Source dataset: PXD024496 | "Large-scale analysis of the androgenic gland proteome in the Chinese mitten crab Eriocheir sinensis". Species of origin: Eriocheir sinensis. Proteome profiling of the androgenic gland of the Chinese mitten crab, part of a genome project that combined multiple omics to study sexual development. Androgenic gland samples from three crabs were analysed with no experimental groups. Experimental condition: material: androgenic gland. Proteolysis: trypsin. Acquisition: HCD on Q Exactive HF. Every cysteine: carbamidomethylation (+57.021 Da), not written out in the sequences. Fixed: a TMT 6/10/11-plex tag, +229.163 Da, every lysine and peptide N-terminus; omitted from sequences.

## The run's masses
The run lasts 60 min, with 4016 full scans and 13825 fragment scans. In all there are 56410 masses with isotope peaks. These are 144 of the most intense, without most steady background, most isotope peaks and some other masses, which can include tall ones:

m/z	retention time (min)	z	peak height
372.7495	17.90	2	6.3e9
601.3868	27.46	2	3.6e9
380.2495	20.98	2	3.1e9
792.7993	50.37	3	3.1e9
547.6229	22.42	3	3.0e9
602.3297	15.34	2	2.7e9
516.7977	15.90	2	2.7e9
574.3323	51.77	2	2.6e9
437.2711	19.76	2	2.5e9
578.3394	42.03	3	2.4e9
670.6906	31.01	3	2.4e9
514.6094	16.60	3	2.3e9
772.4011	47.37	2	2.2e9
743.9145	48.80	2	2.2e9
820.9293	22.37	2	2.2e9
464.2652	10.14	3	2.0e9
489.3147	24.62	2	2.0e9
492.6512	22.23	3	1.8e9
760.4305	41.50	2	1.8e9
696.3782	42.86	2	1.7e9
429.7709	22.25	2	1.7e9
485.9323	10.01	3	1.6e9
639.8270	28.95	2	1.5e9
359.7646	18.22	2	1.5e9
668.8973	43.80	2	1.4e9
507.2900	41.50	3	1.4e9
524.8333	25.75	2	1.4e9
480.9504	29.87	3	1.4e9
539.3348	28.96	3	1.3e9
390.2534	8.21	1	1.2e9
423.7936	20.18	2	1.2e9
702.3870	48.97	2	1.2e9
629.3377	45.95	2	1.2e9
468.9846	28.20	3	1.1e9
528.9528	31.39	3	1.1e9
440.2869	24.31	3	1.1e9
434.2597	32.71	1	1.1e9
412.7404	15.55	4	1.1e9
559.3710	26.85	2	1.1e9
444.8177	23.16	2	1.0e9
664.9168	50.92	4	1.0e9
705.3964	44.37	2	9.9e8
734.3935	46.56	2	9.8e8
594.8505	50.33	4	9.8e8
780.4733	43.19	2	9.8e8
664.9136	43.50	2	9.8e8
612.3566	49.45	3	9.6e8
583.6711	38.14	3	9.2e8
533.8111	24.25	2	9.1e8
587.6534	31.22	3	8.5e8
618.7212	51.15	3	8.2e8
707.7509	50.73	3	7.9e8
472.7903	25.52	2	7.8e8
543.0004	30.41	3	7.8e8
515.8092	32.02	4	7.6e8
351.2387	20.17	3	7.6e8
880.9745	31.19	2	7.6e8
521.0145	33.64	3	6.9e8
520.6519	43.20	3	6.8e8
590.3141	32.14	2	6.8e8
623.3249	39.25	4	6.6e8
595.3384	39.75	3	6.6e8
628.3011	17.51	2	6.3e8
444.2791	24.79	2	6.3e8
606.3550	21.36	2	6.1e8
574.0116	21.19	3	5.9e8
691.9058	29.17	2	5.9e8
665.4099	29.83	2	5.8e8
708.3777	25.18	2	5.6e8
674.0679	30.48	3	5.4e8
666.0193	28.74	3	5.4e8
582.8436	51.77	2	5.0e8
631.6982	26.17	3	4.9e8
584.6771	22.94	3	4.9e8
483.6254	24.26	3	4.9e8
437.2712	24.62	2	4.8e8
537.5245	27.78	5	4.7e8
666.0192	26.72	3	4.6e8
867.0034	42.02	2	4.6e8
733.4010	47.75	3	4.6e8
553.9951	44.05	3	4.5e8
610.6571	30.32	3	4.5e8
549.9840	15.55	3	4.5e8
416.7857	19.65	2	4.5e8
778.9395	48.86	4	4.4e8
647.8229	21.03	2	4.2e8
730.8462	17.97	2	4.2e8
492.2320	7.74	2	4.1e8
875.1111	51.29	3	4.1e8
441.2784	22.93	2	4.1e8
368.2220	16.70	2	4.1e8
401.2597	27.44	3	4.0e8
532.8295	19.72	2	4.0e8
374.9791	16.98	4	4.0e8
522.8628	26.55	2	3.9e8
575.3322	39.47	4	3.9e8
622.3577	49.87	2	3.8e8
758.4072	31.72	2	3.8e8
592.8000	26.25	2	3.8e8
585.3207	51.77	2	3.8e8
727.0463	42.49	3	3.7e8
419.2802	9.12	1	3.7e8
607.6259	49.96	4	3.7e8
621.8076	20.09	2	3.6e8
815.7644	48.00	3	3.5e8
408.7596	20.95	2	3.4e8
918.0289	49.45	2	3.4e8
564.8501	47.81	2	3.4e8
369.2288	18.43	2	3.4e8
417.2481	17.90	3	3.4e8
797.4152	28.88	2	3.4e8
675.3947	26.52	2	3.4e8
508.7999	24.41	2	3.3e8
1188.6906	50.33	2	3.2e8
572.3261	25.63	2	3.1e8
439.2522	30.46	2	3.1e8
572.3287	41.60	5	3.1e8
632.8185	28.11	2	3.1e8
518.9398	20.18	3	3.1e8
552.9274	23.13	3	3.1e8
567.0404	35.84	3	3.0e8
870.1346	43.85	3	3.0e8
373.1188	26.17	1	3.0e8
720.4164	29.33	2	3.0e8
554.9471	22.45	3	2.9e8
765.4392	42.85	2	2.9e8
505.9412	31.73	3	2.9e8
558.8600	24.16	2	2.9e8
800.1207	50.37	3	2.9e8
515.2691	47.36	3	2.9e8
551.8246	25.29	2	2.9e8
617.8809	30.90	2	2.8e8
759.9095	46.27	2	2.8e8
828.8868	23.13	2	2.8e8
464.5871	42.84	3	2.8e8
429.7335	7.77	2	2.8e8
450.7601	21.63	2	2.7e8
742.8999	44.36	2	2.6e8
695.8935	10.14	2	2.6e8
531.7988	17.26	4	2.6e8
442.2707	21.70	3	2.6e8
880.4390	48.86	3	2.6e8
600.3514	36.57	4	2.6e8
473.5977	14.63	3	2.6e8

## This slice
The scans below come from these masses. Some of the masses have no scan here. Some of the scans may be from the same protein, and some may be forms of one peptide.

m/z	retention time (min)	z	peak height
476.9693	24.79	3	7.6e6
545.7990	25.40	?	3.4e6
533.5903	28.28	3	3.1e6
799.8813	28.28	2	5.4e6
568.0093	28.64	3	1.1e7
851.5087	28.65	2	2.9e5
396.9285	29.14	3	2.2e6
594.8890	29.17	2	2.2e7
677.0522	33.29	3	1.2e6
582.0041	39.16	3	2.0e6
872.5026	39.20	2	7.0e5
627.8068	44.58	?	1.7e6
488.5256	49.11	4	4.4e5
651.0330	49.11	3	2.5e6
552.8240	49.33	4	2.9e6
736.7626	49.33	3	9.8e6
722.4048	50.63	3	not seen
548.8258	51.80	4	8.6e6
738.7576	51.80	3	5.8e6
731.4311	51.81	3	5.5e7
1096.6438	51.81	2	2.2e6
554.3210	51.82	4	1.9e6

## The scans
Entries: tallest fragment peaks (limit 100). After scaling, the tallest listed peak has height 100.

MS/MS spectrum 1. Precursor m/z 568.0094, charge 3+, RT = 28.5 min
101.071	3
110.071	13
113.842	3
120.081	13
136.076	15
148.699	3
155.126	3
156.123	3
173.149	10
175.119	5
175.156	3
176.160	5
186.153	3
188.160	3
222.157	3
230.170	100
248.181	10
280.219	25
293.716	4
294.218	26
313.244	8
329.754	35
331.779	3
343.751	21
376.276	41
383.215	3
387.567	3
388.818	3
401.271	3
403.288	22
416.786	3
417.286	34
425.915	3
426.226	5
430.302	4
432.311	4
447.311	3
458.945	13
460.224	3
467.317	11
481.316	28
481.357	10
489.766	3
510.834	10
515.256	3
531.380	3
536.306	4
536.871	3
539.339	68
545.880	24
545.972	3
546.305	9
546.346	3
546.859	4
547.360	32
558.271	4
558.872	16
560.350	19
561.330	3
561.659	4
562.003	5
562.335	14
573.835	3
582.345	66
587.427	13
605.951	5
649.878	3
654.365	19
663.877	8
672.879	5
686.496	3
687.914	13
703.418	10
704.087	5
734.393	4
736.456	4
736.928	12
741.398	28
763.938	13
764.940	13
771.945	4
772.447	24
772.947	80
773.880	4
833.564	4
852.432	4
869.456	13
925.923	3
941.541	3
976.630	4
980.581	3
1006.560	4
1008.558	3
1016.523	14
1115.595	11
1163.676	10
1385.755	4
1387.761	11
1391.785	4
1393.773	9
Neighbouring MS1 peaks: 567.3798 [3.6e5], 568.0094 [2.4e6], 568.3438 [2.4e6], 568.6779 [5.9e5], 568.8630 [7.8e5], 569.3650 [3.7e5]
ID: KVFQSDYK 0.95
From: TEP1-F (D7NQT0, Eriocheir sinensis)
Annotated peaks: 101.071 imm(Q), 120.081 imm(F), 136.076 imm(Y), 230.170 intact tag, 294.218 b1^2, 343.751 b2^2, 376.276 y1, 417.286 b3^2, 426.226 y5-H2O^2, 481.316 b4^2, 539.339 y2, 562.003 precursor-H2O^3, 562.335 precursor-NH3^3, 573.835 b6-NH3^2, 582.345 b6^2, 587.427 b1, 654.365 y3, 663.877 b7^2, 686.496 b2, 741.398 y4, 833.564 b3, 852.432 y5-NH3, 869.456 y5, 1016.523 y6, 1115.595 y7, 1163.676 b6

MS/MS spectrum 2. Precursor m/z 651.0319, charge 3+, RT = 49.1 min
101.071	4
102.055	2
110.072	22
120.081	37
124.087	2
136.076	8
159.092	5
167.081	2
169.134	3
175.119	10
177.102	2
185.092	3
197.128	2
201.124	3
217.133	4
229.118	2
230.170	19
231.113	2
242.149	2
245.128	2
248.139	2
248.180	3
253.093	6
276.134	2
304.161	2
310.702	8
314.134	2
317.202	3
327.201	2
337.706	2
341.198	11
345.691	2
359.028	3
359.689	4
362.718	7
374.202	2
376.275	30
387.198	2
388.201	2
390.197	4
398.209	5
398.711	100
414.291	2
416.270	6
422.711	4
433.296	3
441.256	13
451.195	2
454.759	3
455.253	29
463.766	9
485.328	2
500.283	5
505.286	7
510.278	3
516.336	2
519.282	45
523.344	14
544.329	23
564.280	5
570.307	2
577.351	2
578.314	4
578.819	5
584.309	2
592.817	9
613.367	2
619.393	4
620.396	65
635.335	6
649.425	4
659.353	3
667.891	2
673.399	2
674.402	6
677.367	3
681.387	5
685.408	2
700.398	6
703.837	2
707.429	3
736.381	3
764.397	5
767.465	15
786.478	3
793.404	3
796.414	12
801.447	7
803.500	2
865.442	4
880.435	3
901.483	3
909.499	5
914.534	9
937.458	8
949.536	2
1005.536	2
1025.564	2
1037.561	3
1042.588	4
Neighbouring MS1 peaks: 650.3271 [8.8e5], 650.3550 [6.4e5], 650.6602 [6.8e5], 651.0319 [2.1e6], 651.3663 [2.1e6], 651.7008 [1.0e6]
ID: SVQHDIQFFPFK 0.99
From: Heat shock protein 70 cognate 3 (HSC70-3, A0A158SHM1, Eriocheir sinensis)
Annotated peaks: 101.071 imm(Q), 110.072 imm(H), 120.081 imm(F), 201.124 int(DI-CO), 217.133 int(FP-CO), 229.118 int(DI), 230.170 intact tag, 242.149 int(IQ), 245.128 int(FP), 248.139 int(QF-CO), 253.093 int(HD), 276.134 int(QF), 310.702 y3^2, 317.202 b1, 341.198 b4^2, 376.275 y1, 390.197 b5-NH3^2, 398.711 b5^2, 416.270 b2, 455.253 b6^2, 510.278 b7-H2O^2, 516.336 a3, 519.282 b7^2, 523.344 y2, 544.329 b3, 584.309 b8-NH3^2, 592.817 b8^2, 620.396 y3, 681.387 b4, 767.465 y4, 796.414 b5, 909.499 b6, 914.534 y5, 1025.564 y6-NH3, 1037.561 b7, 1042.588 y6

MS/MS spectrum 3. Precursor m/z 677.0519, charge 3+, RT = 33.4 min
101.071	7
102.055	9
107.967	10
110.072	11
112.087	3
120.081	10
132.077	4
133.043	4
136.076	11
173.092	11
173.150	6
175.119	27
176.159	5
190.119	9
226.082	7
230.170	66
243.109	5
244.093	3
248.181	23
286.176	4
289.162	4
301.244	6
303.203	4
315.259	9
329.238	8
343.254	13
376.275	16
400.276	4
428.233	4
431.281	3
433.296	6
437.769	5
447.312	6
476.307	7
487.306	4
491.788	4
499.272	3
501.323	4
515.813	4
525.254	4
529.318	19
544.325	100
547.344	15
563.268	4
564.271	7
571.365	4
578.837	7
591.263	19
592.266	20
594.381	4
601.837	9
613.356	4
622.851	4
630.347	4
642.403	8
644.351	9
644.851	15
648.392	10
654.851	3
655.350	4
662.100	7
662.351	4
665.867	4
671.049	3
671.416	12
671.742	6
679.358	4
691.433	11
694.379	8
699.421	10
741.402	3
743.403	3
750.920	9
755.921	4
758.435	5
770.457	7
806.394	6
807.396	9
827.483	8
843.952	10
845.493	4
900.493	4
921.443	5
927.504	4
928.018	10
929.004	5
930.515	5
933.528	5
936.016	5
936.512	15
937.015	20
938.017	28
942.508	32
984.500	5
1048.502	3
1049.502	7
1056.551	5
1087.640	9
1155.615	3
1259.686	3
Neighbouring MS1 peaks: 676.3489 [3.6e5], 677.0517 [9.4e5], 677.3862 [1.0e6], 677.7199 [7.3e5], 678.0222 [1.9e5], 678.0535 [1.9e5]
ID: LGELGAGN(deam)GGVVNKER 0.99
From: mitogen-activated protein kinase kinase (A0A0U1WR14, Eriocheir sinensis)
Annotated peaks: 102.055 imm(E), 112.087 imm(R-NH3), 175.119 y1, 230.170 intact tag, 244.093 int(AGN(deam)), 315.259 a1, 343.254 b1, 400.276 b2, 437.769 y5^2, 487.306 y6^2, 501.323 a3, 515.813 y7^2, 529.318 b3, 544.325 y8^2, 601.837 y9^2, 630.347 y10^2, 642.403 b4, 665.867 y11^2, 671.049 precursor-H2O^3, 694.379 y12^2, 699.421 b5, 750.920 y13^2, 758.435 y4-NH3, 770.457 b6, 827.483 b7, 843.952 y15^2, 928.018 b15^2, 942.508 b8, 1056.551 b10, 1087.640 y8, 1155.615 b11, 1259.686 y10

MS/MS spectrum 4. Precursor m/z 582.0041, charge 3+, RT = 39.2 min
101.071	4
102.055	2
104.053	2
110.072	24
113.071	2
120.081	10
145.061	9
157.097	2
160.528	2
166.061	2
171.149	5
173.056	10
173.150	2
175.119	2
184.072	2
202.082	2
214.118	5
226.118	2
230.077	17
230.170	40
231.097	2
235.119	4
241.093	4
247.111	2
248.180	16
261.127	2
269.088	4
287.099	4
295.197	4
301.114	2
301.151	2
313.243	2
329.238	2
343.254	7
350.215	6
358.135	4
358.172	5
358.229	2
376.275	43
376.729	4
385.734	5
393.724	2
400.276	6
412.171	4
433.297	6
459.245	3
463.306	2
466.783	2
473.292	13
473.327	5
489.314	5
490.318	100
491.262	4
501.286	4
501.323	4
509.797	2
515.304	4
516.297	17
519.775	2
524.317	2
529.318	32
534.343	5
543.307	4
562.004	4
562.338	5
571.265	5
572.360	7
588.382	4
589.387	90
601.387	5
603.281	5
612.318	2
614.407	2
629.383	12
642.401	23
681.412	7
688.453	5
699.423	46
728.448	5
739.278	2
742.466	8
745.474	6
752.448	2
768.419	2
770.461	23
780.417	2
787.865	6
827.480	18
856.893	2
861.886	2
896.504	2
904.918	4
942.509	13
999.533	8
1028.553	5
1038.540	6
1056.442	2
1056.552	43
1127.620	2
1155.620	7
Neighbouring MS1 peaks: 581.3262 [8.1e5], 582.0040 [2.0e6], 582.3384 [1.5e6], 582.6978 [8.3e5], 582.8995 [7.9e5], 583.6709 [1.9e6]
Against scan 3, the neutral mass is about 285.14 Da lighter. The peaks in common include that scan's b3, b4, b5, b6, b7, b8, b10 and b11. Shifted by that mass, divided by the ion's charge: scan 3's y5^2 to 295.197 (y3^2 here).
ID: LGELGAGN(deam)GGVVNK 0.99
From: mitogen-activated protein kinase kinase (A0A0U1WR14, Eriocheir sinensis)
Annotated peaks: 102.055 imm(E), 145.061 int(GN(deam)-CO), 157.097 int(GV), 173.056 int(GN(deam)), 214.118 int(VN), 230.077 int(GN(deam)G), 230.170 intact tag, 287.099 int(GN(deam)GG), 295.197 y3^2, 301.114 int(GAGN(deam)), 343.254 b1, 376.275 y1, 400.276 b2, 473.292 y2-NH3, 490.318 y2, 501.323 a3, 529.318 b3, 572.360 y3-NH3, 589.387 y3, 614.407 a4, 642.401 b4, 681.412 b5-H2O, 688.453 y4, 699.423 b5, 728.448 y5-NH3, 742.466 a6, 745.474 y5, 752.448 b6-H2O, 770.461 b6, 827.480 b7, 942.509 b8, 999.533 b9, 1028.553 y9-NH3, 1038.540 b10-H2O, 1056.552 b10, 1127.620 a11, 1155.620 b11

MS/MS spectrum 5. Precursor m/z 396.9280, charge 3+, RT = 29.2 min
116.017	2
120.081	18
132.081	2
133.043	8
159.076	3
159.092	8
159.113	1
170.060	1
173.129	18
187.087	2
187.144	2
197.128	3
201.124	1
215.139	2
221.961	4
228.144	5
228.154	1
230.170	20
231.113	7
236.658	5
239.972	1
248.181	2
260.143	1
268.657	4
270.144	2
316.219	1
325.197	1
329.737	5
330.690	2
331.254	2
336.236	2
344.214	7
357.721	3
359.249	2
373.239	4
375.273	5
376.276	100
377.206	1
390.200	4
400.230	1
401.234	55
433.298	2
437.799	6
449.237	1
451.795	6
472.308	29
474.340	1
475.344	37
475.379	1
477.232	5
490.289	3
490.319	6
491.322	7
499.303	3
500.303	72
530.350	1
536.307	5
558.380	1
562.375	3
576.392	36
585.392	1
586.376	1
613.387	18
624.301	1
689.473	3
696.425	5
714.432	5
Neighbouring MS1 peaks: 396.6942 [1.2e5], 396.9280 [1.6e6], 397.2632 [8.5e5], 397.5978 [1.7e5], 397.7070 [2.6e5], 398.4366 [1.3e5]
ID: NGVITVK 0.99
From: Heat shock protein 60 (HSP60, A0A0H4ADE0, Eriocheir sinensis)
Annotated peaks: 173.129 int(TV-CO), 187.144 int(IT-CO), 197.128 int(IT-H2O), 201.124 int(TV), 215.139 int(IT), 230.170 intact tag, 316.219 a1, 336.236 y4-H2O^2, 344.214 b1, 359.249 y1-NH3, 373.239 a2, 376.276 y1, 401.234 b2, 472.308 a3, 475.344 y2, 500.303 b3, 558.380 y3-H2O, 576.392 y3, 585.392 a4, 613.387 b4, 689.473 y4, 696.425 b5-H2O, 714.432 b5

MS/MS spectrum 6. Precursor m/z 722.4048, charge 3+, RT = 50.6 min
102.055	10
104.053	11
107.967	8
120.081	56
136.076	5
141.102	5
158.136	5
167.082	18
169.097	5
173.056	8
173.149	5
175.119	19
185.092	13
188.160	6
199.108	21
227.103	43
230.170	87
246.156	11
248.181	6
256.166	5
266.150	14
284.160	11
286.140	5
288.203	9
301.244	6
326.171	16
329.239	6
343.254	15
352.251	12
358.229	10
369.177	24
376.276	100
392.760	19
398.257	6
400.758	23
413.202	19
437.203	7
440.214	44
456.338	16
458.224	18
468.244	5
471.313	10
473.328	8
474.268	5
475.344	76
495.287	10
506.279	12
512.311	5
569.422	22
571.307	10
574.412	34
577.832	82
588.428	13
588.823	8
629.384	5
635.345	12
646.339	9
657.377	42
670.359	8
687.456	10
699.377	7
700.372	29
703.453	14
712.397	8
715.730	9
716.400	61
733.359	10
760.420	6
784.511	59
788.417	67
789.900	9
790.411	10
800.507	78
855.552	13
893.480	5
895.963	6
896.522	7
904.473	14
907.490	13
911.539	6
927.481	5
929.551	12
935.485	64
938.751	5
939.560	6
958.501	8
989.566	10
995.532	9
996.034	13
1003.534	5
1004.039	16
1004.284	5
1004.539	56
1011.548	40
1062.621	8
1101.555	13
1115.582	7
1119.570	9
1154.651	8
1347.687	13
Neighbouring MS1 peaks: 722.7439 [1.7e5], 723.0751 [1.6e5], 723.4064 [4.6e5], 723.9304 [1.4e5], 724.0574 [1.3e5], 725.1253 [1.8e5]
ID: QLGEMFP(ox)SVEPEVVK as its M+2 isotope 0.90
From: Toll-interacting protein (A0A0N6X8J6, Eriocheir sinensis)
Annotated peaks: 102.055 imm(E), 104.053 imm(M), 120.081 imm(F), 230.170 intact tag, 326.171 int(VEP), 358.229 b1, 376.276 y1, 400.758 y5^2, 413.202 int(SVEP), 471.313 b2, 475.344 y2, 574.412 y3, 629.384 a4, 657.377 b4, 703.453 y4, 715.730 precursor-H2O^3, 760.420 a5, 788.417 b5, 800.507 y5, 907.490 a6, 911.539 y6-H2O, 929.551 y6, 935.485 b6

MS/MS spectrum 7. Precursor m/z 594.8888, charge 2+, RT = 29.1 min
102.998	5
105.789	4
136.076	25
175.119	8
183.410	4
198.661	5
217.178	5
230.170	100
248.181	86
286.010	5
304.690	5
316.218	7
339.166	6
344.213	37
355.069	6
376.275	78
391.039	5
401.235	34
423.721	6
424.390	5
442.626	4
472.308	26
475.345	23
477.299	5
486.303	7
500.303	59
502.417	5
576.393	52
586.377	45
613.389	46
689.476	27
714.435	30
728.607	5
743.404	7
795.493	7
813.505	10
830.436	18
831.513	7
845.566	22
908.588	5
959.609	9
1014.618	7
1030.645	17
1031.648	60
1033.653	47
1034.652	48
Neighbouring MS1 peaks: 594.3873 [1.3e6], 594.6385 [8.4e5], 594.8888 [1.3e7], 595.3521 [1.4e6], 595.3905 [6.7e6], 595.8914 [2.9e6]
Same neutral mass as scan 5, in a different charge state and at about the same time. Shared peaks include scan 5's b2, b3, b4, b5, y1, y2, y3 and y4.
ID: NGVITVK 0.98
From: Heat shock protein 60 (HSP60, A0A0H4ADE0, Eriocheir sinensis)
Annotated peaks: 230.170 intact tag, 316.218 a1, 344.213 b1, 376.275 y1, 401.235 b2, 472.308 a3, 475.345 y2, 500.303 b3, 576.393 y3, 586.377 precursor-NH3^2, 613.389 b4, 689.476 y4, 714.435 b5, 795.493 b6-H2O, 813.505 b6, 845.566 y6

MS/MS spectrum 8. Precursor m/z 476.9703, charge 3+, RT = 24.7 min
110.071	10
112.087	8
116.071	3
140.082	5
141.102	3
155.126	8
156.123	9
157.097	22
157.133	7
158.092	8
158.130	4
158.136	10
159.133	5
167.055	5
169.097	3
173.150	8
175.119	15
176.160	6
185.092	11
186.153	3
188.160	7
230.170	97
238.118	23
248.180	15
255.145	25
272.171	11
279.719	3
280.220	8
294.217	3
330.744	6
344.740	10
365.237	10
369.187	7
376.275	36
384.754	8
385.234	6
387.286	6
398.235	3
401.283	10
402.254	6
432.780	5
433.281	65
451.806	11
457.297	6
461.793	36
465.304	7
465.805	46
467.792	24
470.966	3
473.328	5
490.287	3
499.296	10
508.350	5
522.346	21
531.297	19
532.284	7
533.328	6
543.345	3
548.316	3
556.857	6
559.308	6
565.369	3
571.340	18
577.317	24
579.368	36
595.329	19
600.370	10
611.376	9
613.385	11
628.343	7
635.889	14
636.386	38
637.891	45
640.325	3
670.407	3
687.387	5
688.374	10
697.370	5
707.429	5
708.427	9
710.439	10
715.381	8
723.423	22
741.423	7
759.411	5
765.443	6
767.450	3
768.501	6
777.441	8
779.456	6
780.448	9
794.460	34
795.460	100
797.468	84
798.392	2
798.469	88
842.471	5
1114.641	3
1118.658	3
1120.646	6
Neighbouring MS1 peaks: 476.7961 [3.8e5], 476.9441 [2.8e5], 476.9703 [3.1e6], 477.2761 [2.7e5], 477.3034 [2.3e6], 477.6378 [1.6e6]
ID: KTLEINPR 0.99
From: Heat shock protein 83 (HSP90, A0AAF0YZZ3, Eriocheir sinensis)
Annotated peaks: 112.087 imm(R-NH3), 158.092 y1-NH3, 175.119 y1, 230.170 intact tag, 255.145 y2-NH3, 272.171 y2, 294.217 b1^2, 344.740 b2^2, 369.187 y3-NH3, 401.283 b3^2, 465.805 b4^2, 470.966 precursor-H2O^3, 499.296 y4, 522.346 b5^2, 579.368 b6^2, 628.343 y5, 741.423 y6, 842.471 y7

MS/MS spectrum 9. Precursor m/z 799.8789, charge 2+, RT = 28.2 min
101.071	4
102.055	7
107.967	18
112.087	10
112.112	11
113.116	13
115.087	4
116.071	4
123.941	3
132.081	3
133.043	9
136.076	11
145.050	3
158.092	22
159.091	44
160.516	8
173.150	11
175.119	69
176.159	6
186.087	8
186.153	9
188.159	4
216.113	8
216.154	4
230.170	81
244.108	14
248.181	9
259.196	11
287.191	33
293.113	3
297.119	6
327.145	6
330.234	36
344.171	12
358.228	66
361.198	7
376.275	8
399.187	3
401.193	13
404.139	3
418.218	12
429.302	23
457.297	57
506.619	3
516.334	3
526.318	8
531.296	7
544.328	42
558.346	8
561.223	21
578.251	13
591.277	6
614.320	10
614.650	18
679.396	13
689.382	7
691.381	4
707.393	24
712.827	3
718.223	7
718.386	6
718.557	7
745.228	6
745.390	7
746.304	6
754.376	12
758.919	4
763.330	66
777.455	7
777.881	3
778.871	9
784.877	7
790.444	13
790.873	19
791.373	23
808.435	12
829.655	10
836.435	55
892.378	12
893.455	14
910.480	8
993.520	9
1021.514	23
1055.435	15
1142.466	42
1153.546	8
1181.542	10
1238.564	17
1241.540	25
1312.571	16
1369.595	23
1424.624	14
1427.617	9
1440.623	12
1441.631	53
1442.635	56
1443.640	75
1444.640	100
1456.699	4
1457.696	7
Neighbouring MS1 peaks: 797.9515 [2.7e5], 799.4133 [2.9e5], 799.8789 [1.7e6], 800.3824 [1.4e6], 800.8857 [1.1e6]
ID: GAVSYEGQCGWR 0.99
From: Serine protease-like protein (A0A384S1G4, Eriocheir sinensis)
Annotated peaks: 101.071 imm(Q), 102.055 imm(E), 112.087 imm(R-NH3), 133.043 imm(C(cam)), 136.076 imm(Y), 158.092 y1-NH3, 159.091 imm(W), 175.119 y1, 186.087 int(GQ), 216.113 int(GW-CO), 230.170 intact tag, 244.108 int(GW), 259.196 a1, 287.191 b1, 293.113 int(YE), 330.234 a2, 344.171 y2-NH3, 358.228 b2, 361.198 y2, 401.193 y3-NH3, 404.139 int(CGW), 418.218 y3, 429.302 a3, 457.297 b3, 516.334 a4, 526.318 b4-H2O, 544.328 b4, 561.223 y4-NH3, 578.251 y4, 679.396 a5, 689.382 b5-H2O, 707.393 b5, 746.304 y6-NH3, 763.330 y6, 790.873 precursor-H2O^2, 791.373 precursor-NH3^2, 808.435 a6, 836.435 b6, 892.378 y7, 893.455 b7, 993.520 a8, 1021.514 b8, 1055.435 y8, 1142.466 y9, 1153.546 a9, 1181.542 b9, 1238.564 b10, 1241.540 y10, 1312.571 y11

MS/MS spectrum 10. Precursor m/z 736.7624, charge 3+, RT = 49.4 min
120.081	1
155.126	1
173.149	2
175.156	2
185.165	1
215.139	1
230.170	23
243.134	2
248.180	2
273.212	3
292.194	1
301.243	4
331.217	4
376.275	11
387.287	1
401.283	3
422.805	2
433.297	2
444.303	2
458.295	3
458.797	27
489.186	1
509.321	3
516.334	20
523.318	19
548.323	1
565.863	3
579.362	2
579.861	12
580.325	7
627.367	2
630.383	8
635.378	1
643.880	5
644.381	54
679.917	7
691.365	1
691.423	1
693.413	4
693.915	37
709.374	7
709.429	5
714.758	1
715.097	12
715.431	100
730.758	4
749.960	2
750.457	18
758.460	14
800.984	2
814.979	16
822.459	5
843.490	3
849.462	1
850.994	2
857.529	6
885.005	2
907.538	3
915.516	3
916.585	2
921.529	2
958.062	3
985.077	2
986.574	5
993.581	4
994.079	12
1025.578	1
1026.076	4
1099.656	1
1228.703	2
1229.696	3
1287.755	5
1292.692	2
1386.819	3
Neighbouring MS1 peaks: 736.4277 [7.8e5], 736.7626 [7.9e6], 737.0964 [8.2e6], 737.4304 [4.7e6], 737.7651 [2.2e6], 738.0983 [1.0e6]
ID: TLKDELEVIEGM(ox)K 0.99
From: Heat shock protein 60 (HSP60, A0A0H4ADE0, Eriocheir sinensis)
Annotated peaks: 215.139 int(EL-CO), 230.170 intact tag, 243.134 int(EL), 331.217 b1, 376.275 y1, 401.283 b3^2, 444.303 b2, 458.797 b4^2, 516.334 y3-CH4SO, 579.861 b6^2, 635.378 b7-H2O^2, 644.381 b7^2, 691.365 y4-H2O, 693.915 b8^2, 709.374 y4, 715.431 precursor-CH4SO^3, 730.758 precursor-H2O^3, 750.457 b9^2, 758.460 y5-CH4SO, 814.979 b10^2, 822.459 y5, 843.490 b11^2, 857.529 y6-CH4SO, 916.585 b4, 921.529 y6, 986.574 y7-CH4SO, 1099.656 y8-CH4SO, 1228.703 y9-CH4SO, 1229.696 y9-CH4SO isotope, 1287.755 b7, 1292.692 y9, 1386.819 b8

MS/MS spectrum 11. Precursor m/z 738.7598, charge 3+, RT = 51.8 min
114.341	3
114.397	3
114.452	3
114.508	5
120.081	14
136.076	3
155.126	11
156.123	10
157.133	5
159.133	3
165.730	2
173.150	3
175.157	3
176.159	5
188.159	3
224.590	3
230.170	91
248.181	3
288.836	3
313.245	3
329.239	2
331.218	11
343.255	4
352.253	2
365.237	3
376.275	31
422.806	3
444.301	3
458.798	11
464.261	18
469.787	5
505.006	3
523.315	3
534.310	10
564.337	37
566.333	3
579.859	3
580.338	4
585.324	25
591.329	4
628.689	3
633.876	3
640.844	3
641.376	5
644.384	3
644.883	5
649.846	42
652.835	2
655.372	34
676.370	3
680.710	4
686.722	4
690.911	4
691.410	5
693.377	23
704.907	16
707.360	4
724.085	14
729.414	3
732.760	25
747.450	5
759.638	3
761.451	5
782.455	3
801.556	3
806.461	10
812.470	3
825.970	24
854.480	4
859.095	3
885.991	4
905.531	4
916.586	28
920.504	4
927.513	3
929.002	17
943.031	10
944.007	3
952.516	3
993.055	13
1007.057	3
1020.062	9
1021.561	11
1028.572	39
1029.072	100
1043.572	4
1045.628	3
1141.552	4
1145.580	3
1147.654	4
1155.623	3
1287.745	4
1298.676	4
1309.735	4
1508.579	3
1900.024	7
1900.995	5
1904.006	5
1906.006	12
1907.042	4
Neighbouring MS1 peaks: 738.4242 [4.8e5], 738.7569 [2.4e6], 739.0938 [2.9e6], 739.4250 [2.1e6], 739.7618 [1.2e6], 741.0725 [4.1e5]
Compared with scan 10, this peptide measures about 5.99 Da heavier. Recurring here: that scan's b1, b2, b4, b4^2, b6^2 and y1. Moved by the same mass: scan 10's y9 to 1298.676.
ID: TLKDELEVIEGMK, carrying a sodium ion in place of a proton (+21.982 Da) at an undetermined site 0.90
From: Heat shock protein 60 (HSP60, A0A0H4ADE0, Eriocheir sinensis)
Annotated peaks: 230.170 intact tag, 331.218 b1, 376.275 y1, 444.301 b2, 458.798 b4^2, 523.315 b5^2, 564.337 y3, 579.859 b6^2, 585.324 y8^2, 628.689 y12^3, 640.844 y9-H2O^2, 649.846 y9^2, 655.372 b7^2, 693.377 y4, 704.907 b8^2, 707.360 y10^2, 732.760 precursor-H2O^3, 761.451 b9^2, 801.556 b3, 806.461 y5, 825.970 b10^2, 854.480 b11^2, 885.991 y11^2, 905.531 y6, 916.586 b4, 1045.628 b5, 1298.676 y9, 1309.735 b7

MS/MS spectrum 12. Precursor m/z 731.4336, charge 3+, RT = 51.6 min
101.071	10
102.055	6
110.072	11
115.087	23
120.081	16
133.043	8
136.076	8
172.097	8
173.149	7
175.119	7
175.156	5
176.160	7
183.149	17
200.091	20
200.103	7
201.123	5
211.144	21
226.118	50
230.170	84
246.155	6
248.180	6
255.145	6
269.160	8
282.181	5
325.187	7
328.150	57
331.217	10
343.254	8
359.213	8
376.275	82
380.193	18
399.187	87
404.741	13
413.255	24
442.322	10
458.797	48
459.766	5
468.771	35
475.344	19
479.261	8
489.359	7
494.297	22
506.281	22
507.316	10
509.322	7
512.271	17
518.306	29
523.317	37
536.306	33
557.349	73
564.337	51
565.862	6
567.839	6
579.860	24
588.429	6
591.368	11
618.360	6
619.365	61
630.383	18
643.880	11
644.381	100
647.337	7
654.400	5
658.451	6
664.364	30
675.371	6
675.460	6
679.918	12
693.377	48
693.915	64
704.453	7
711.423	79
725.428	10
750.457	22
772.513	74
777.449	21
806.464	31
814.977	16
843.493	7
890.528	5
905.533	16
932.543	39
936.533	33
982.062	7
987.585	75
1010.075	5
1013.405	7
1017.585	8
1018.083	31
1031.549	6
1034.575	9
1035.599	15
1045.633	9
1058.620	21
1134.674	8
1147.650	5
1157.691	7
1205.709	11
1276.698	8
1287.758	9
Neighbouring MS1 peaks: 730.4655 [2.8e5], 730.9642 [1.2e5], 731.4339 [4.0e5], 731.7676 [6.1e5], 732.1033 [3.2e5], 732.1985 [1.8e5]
Compared with scan 10, this peptide measures about 15.99 Da lighter. The peaks in common include that scan's b6^2, b7, b7^2, b8^2, b9^2, b10^2, b11^2 and y1. Shifted by that mass: scan 10's y4 to 693.377, y5 to 806.464, y6 to 905.533, y9 to 1276.698.
ID: TLKDELEVIEGMK 0.99
From: Heat shock protein 60 (HSP60, A0A0H4ADE0, Eriocheir sinensis)
Annotated peaks: 102.055 imm(E), 230.170 intact tag, 331.217 b1, 376.275 y1, 458.797 b4^2, 507.316 y2, 523.317 b5^2, 564.337 y3, 579.860 b6^2, 644.381 b7^2, 675.371 y4-H2O, 693.377 y4, 693.915 b8^2, 725.428 precursor-H2O^3, 750.457 b9^2, 806.464 y5, 814.977 b10^2, 843.493 b11^2, 905.533 y6, 1034.575 y7, 1045.633 b5, 1147.650 y8, 1276.698 y9, 1287.758 b7

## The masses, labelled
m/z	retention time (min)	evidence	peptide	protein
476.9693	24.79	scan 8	KTLEINPR	HSP90
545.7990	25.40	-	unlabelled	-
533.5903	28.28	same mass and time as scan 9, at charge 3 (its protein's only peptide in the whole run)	GAVSYEGQCGWR	Serine protease-like protein (A0A384S1G4) (rests on one peptide)
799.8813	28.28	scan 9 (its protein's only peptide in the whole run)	GAVSYEGQCGWR	Serine protease-like protein (A0A384S1G4) (rests on one peptide)
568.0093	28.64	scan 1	KVFQSDYK	TEP1-F (D7NQT0)
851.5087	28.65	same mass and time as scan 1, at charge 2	KVFQSDYK	TEP1-F (D7NQT0)
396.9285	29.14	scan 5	NGVITVK	HSP60
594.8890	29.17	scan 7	NGVITVK	HSP60
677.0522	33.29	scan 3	LGELGAGN(deam)GGVVNKER	mitogen-activated protein kinase kinase (A0A0U1WR14)
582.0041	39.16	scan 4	LGELGAGN(deam)GGVVNK	mitogen-activated protein kinase kinase (A0A0U1WR14)
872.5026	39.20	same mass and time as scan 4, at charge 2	LGELGAGN(deam)GGVVNK	mitogen-activated protein kinase kinase (A0A0U1WR14)
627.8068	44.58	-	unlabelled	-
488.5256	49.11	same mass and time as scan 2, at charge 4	SVQHDIQFFPFK	HSC70-3
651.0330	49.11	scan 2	SVQHDIQFFPFK	HSC70-3
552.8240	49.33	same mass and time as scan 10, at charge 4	TLKDELEVIEGM(ox)K	HSP60
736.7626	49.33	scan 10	TLKDELEVIEGM(ox)K	HSP60
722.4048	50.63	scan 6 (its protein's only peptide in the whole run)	QLGEMFP(ox)SVEPEVVK as its M+2 isotope	Toll-interacting protein (A0A0N6X8J6) (rests on one peptide)
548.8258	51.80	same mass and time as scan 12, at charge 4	TLKDELEVIEGMK	HSP60
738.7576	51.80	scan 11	TLKDELEVIEGMK with a sodium ion in place of a proton (+21.982 Da); the site is not settled	HSP60
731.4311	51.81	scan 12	TLKDELEVIEGMK	HSP60
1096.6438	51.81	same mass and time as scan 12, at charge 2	TLKDELEVIEGMK	HSP60
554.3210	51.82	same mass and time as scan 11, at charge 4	TLKDELEVIEGMK with a sodium ion in place of a proton (+21.982 Da); the site is not settled	HSP60

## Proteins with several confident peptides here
- Scans 3 and 4: 2 peptides of mitogen-activated protein kinase kinase (A0A0U1WR14, Eriocheir sinensis). These scans cover residues 88-103 of its 407 residues.
- Scans 5, 7, 10, 11 and 12: 2 peptides of Heat shock protein 60 (HSP60, A0A0H4ADE0, Eriocheir sinensis). These scans cover residues 195-201 and 205-217 of its 577 residues.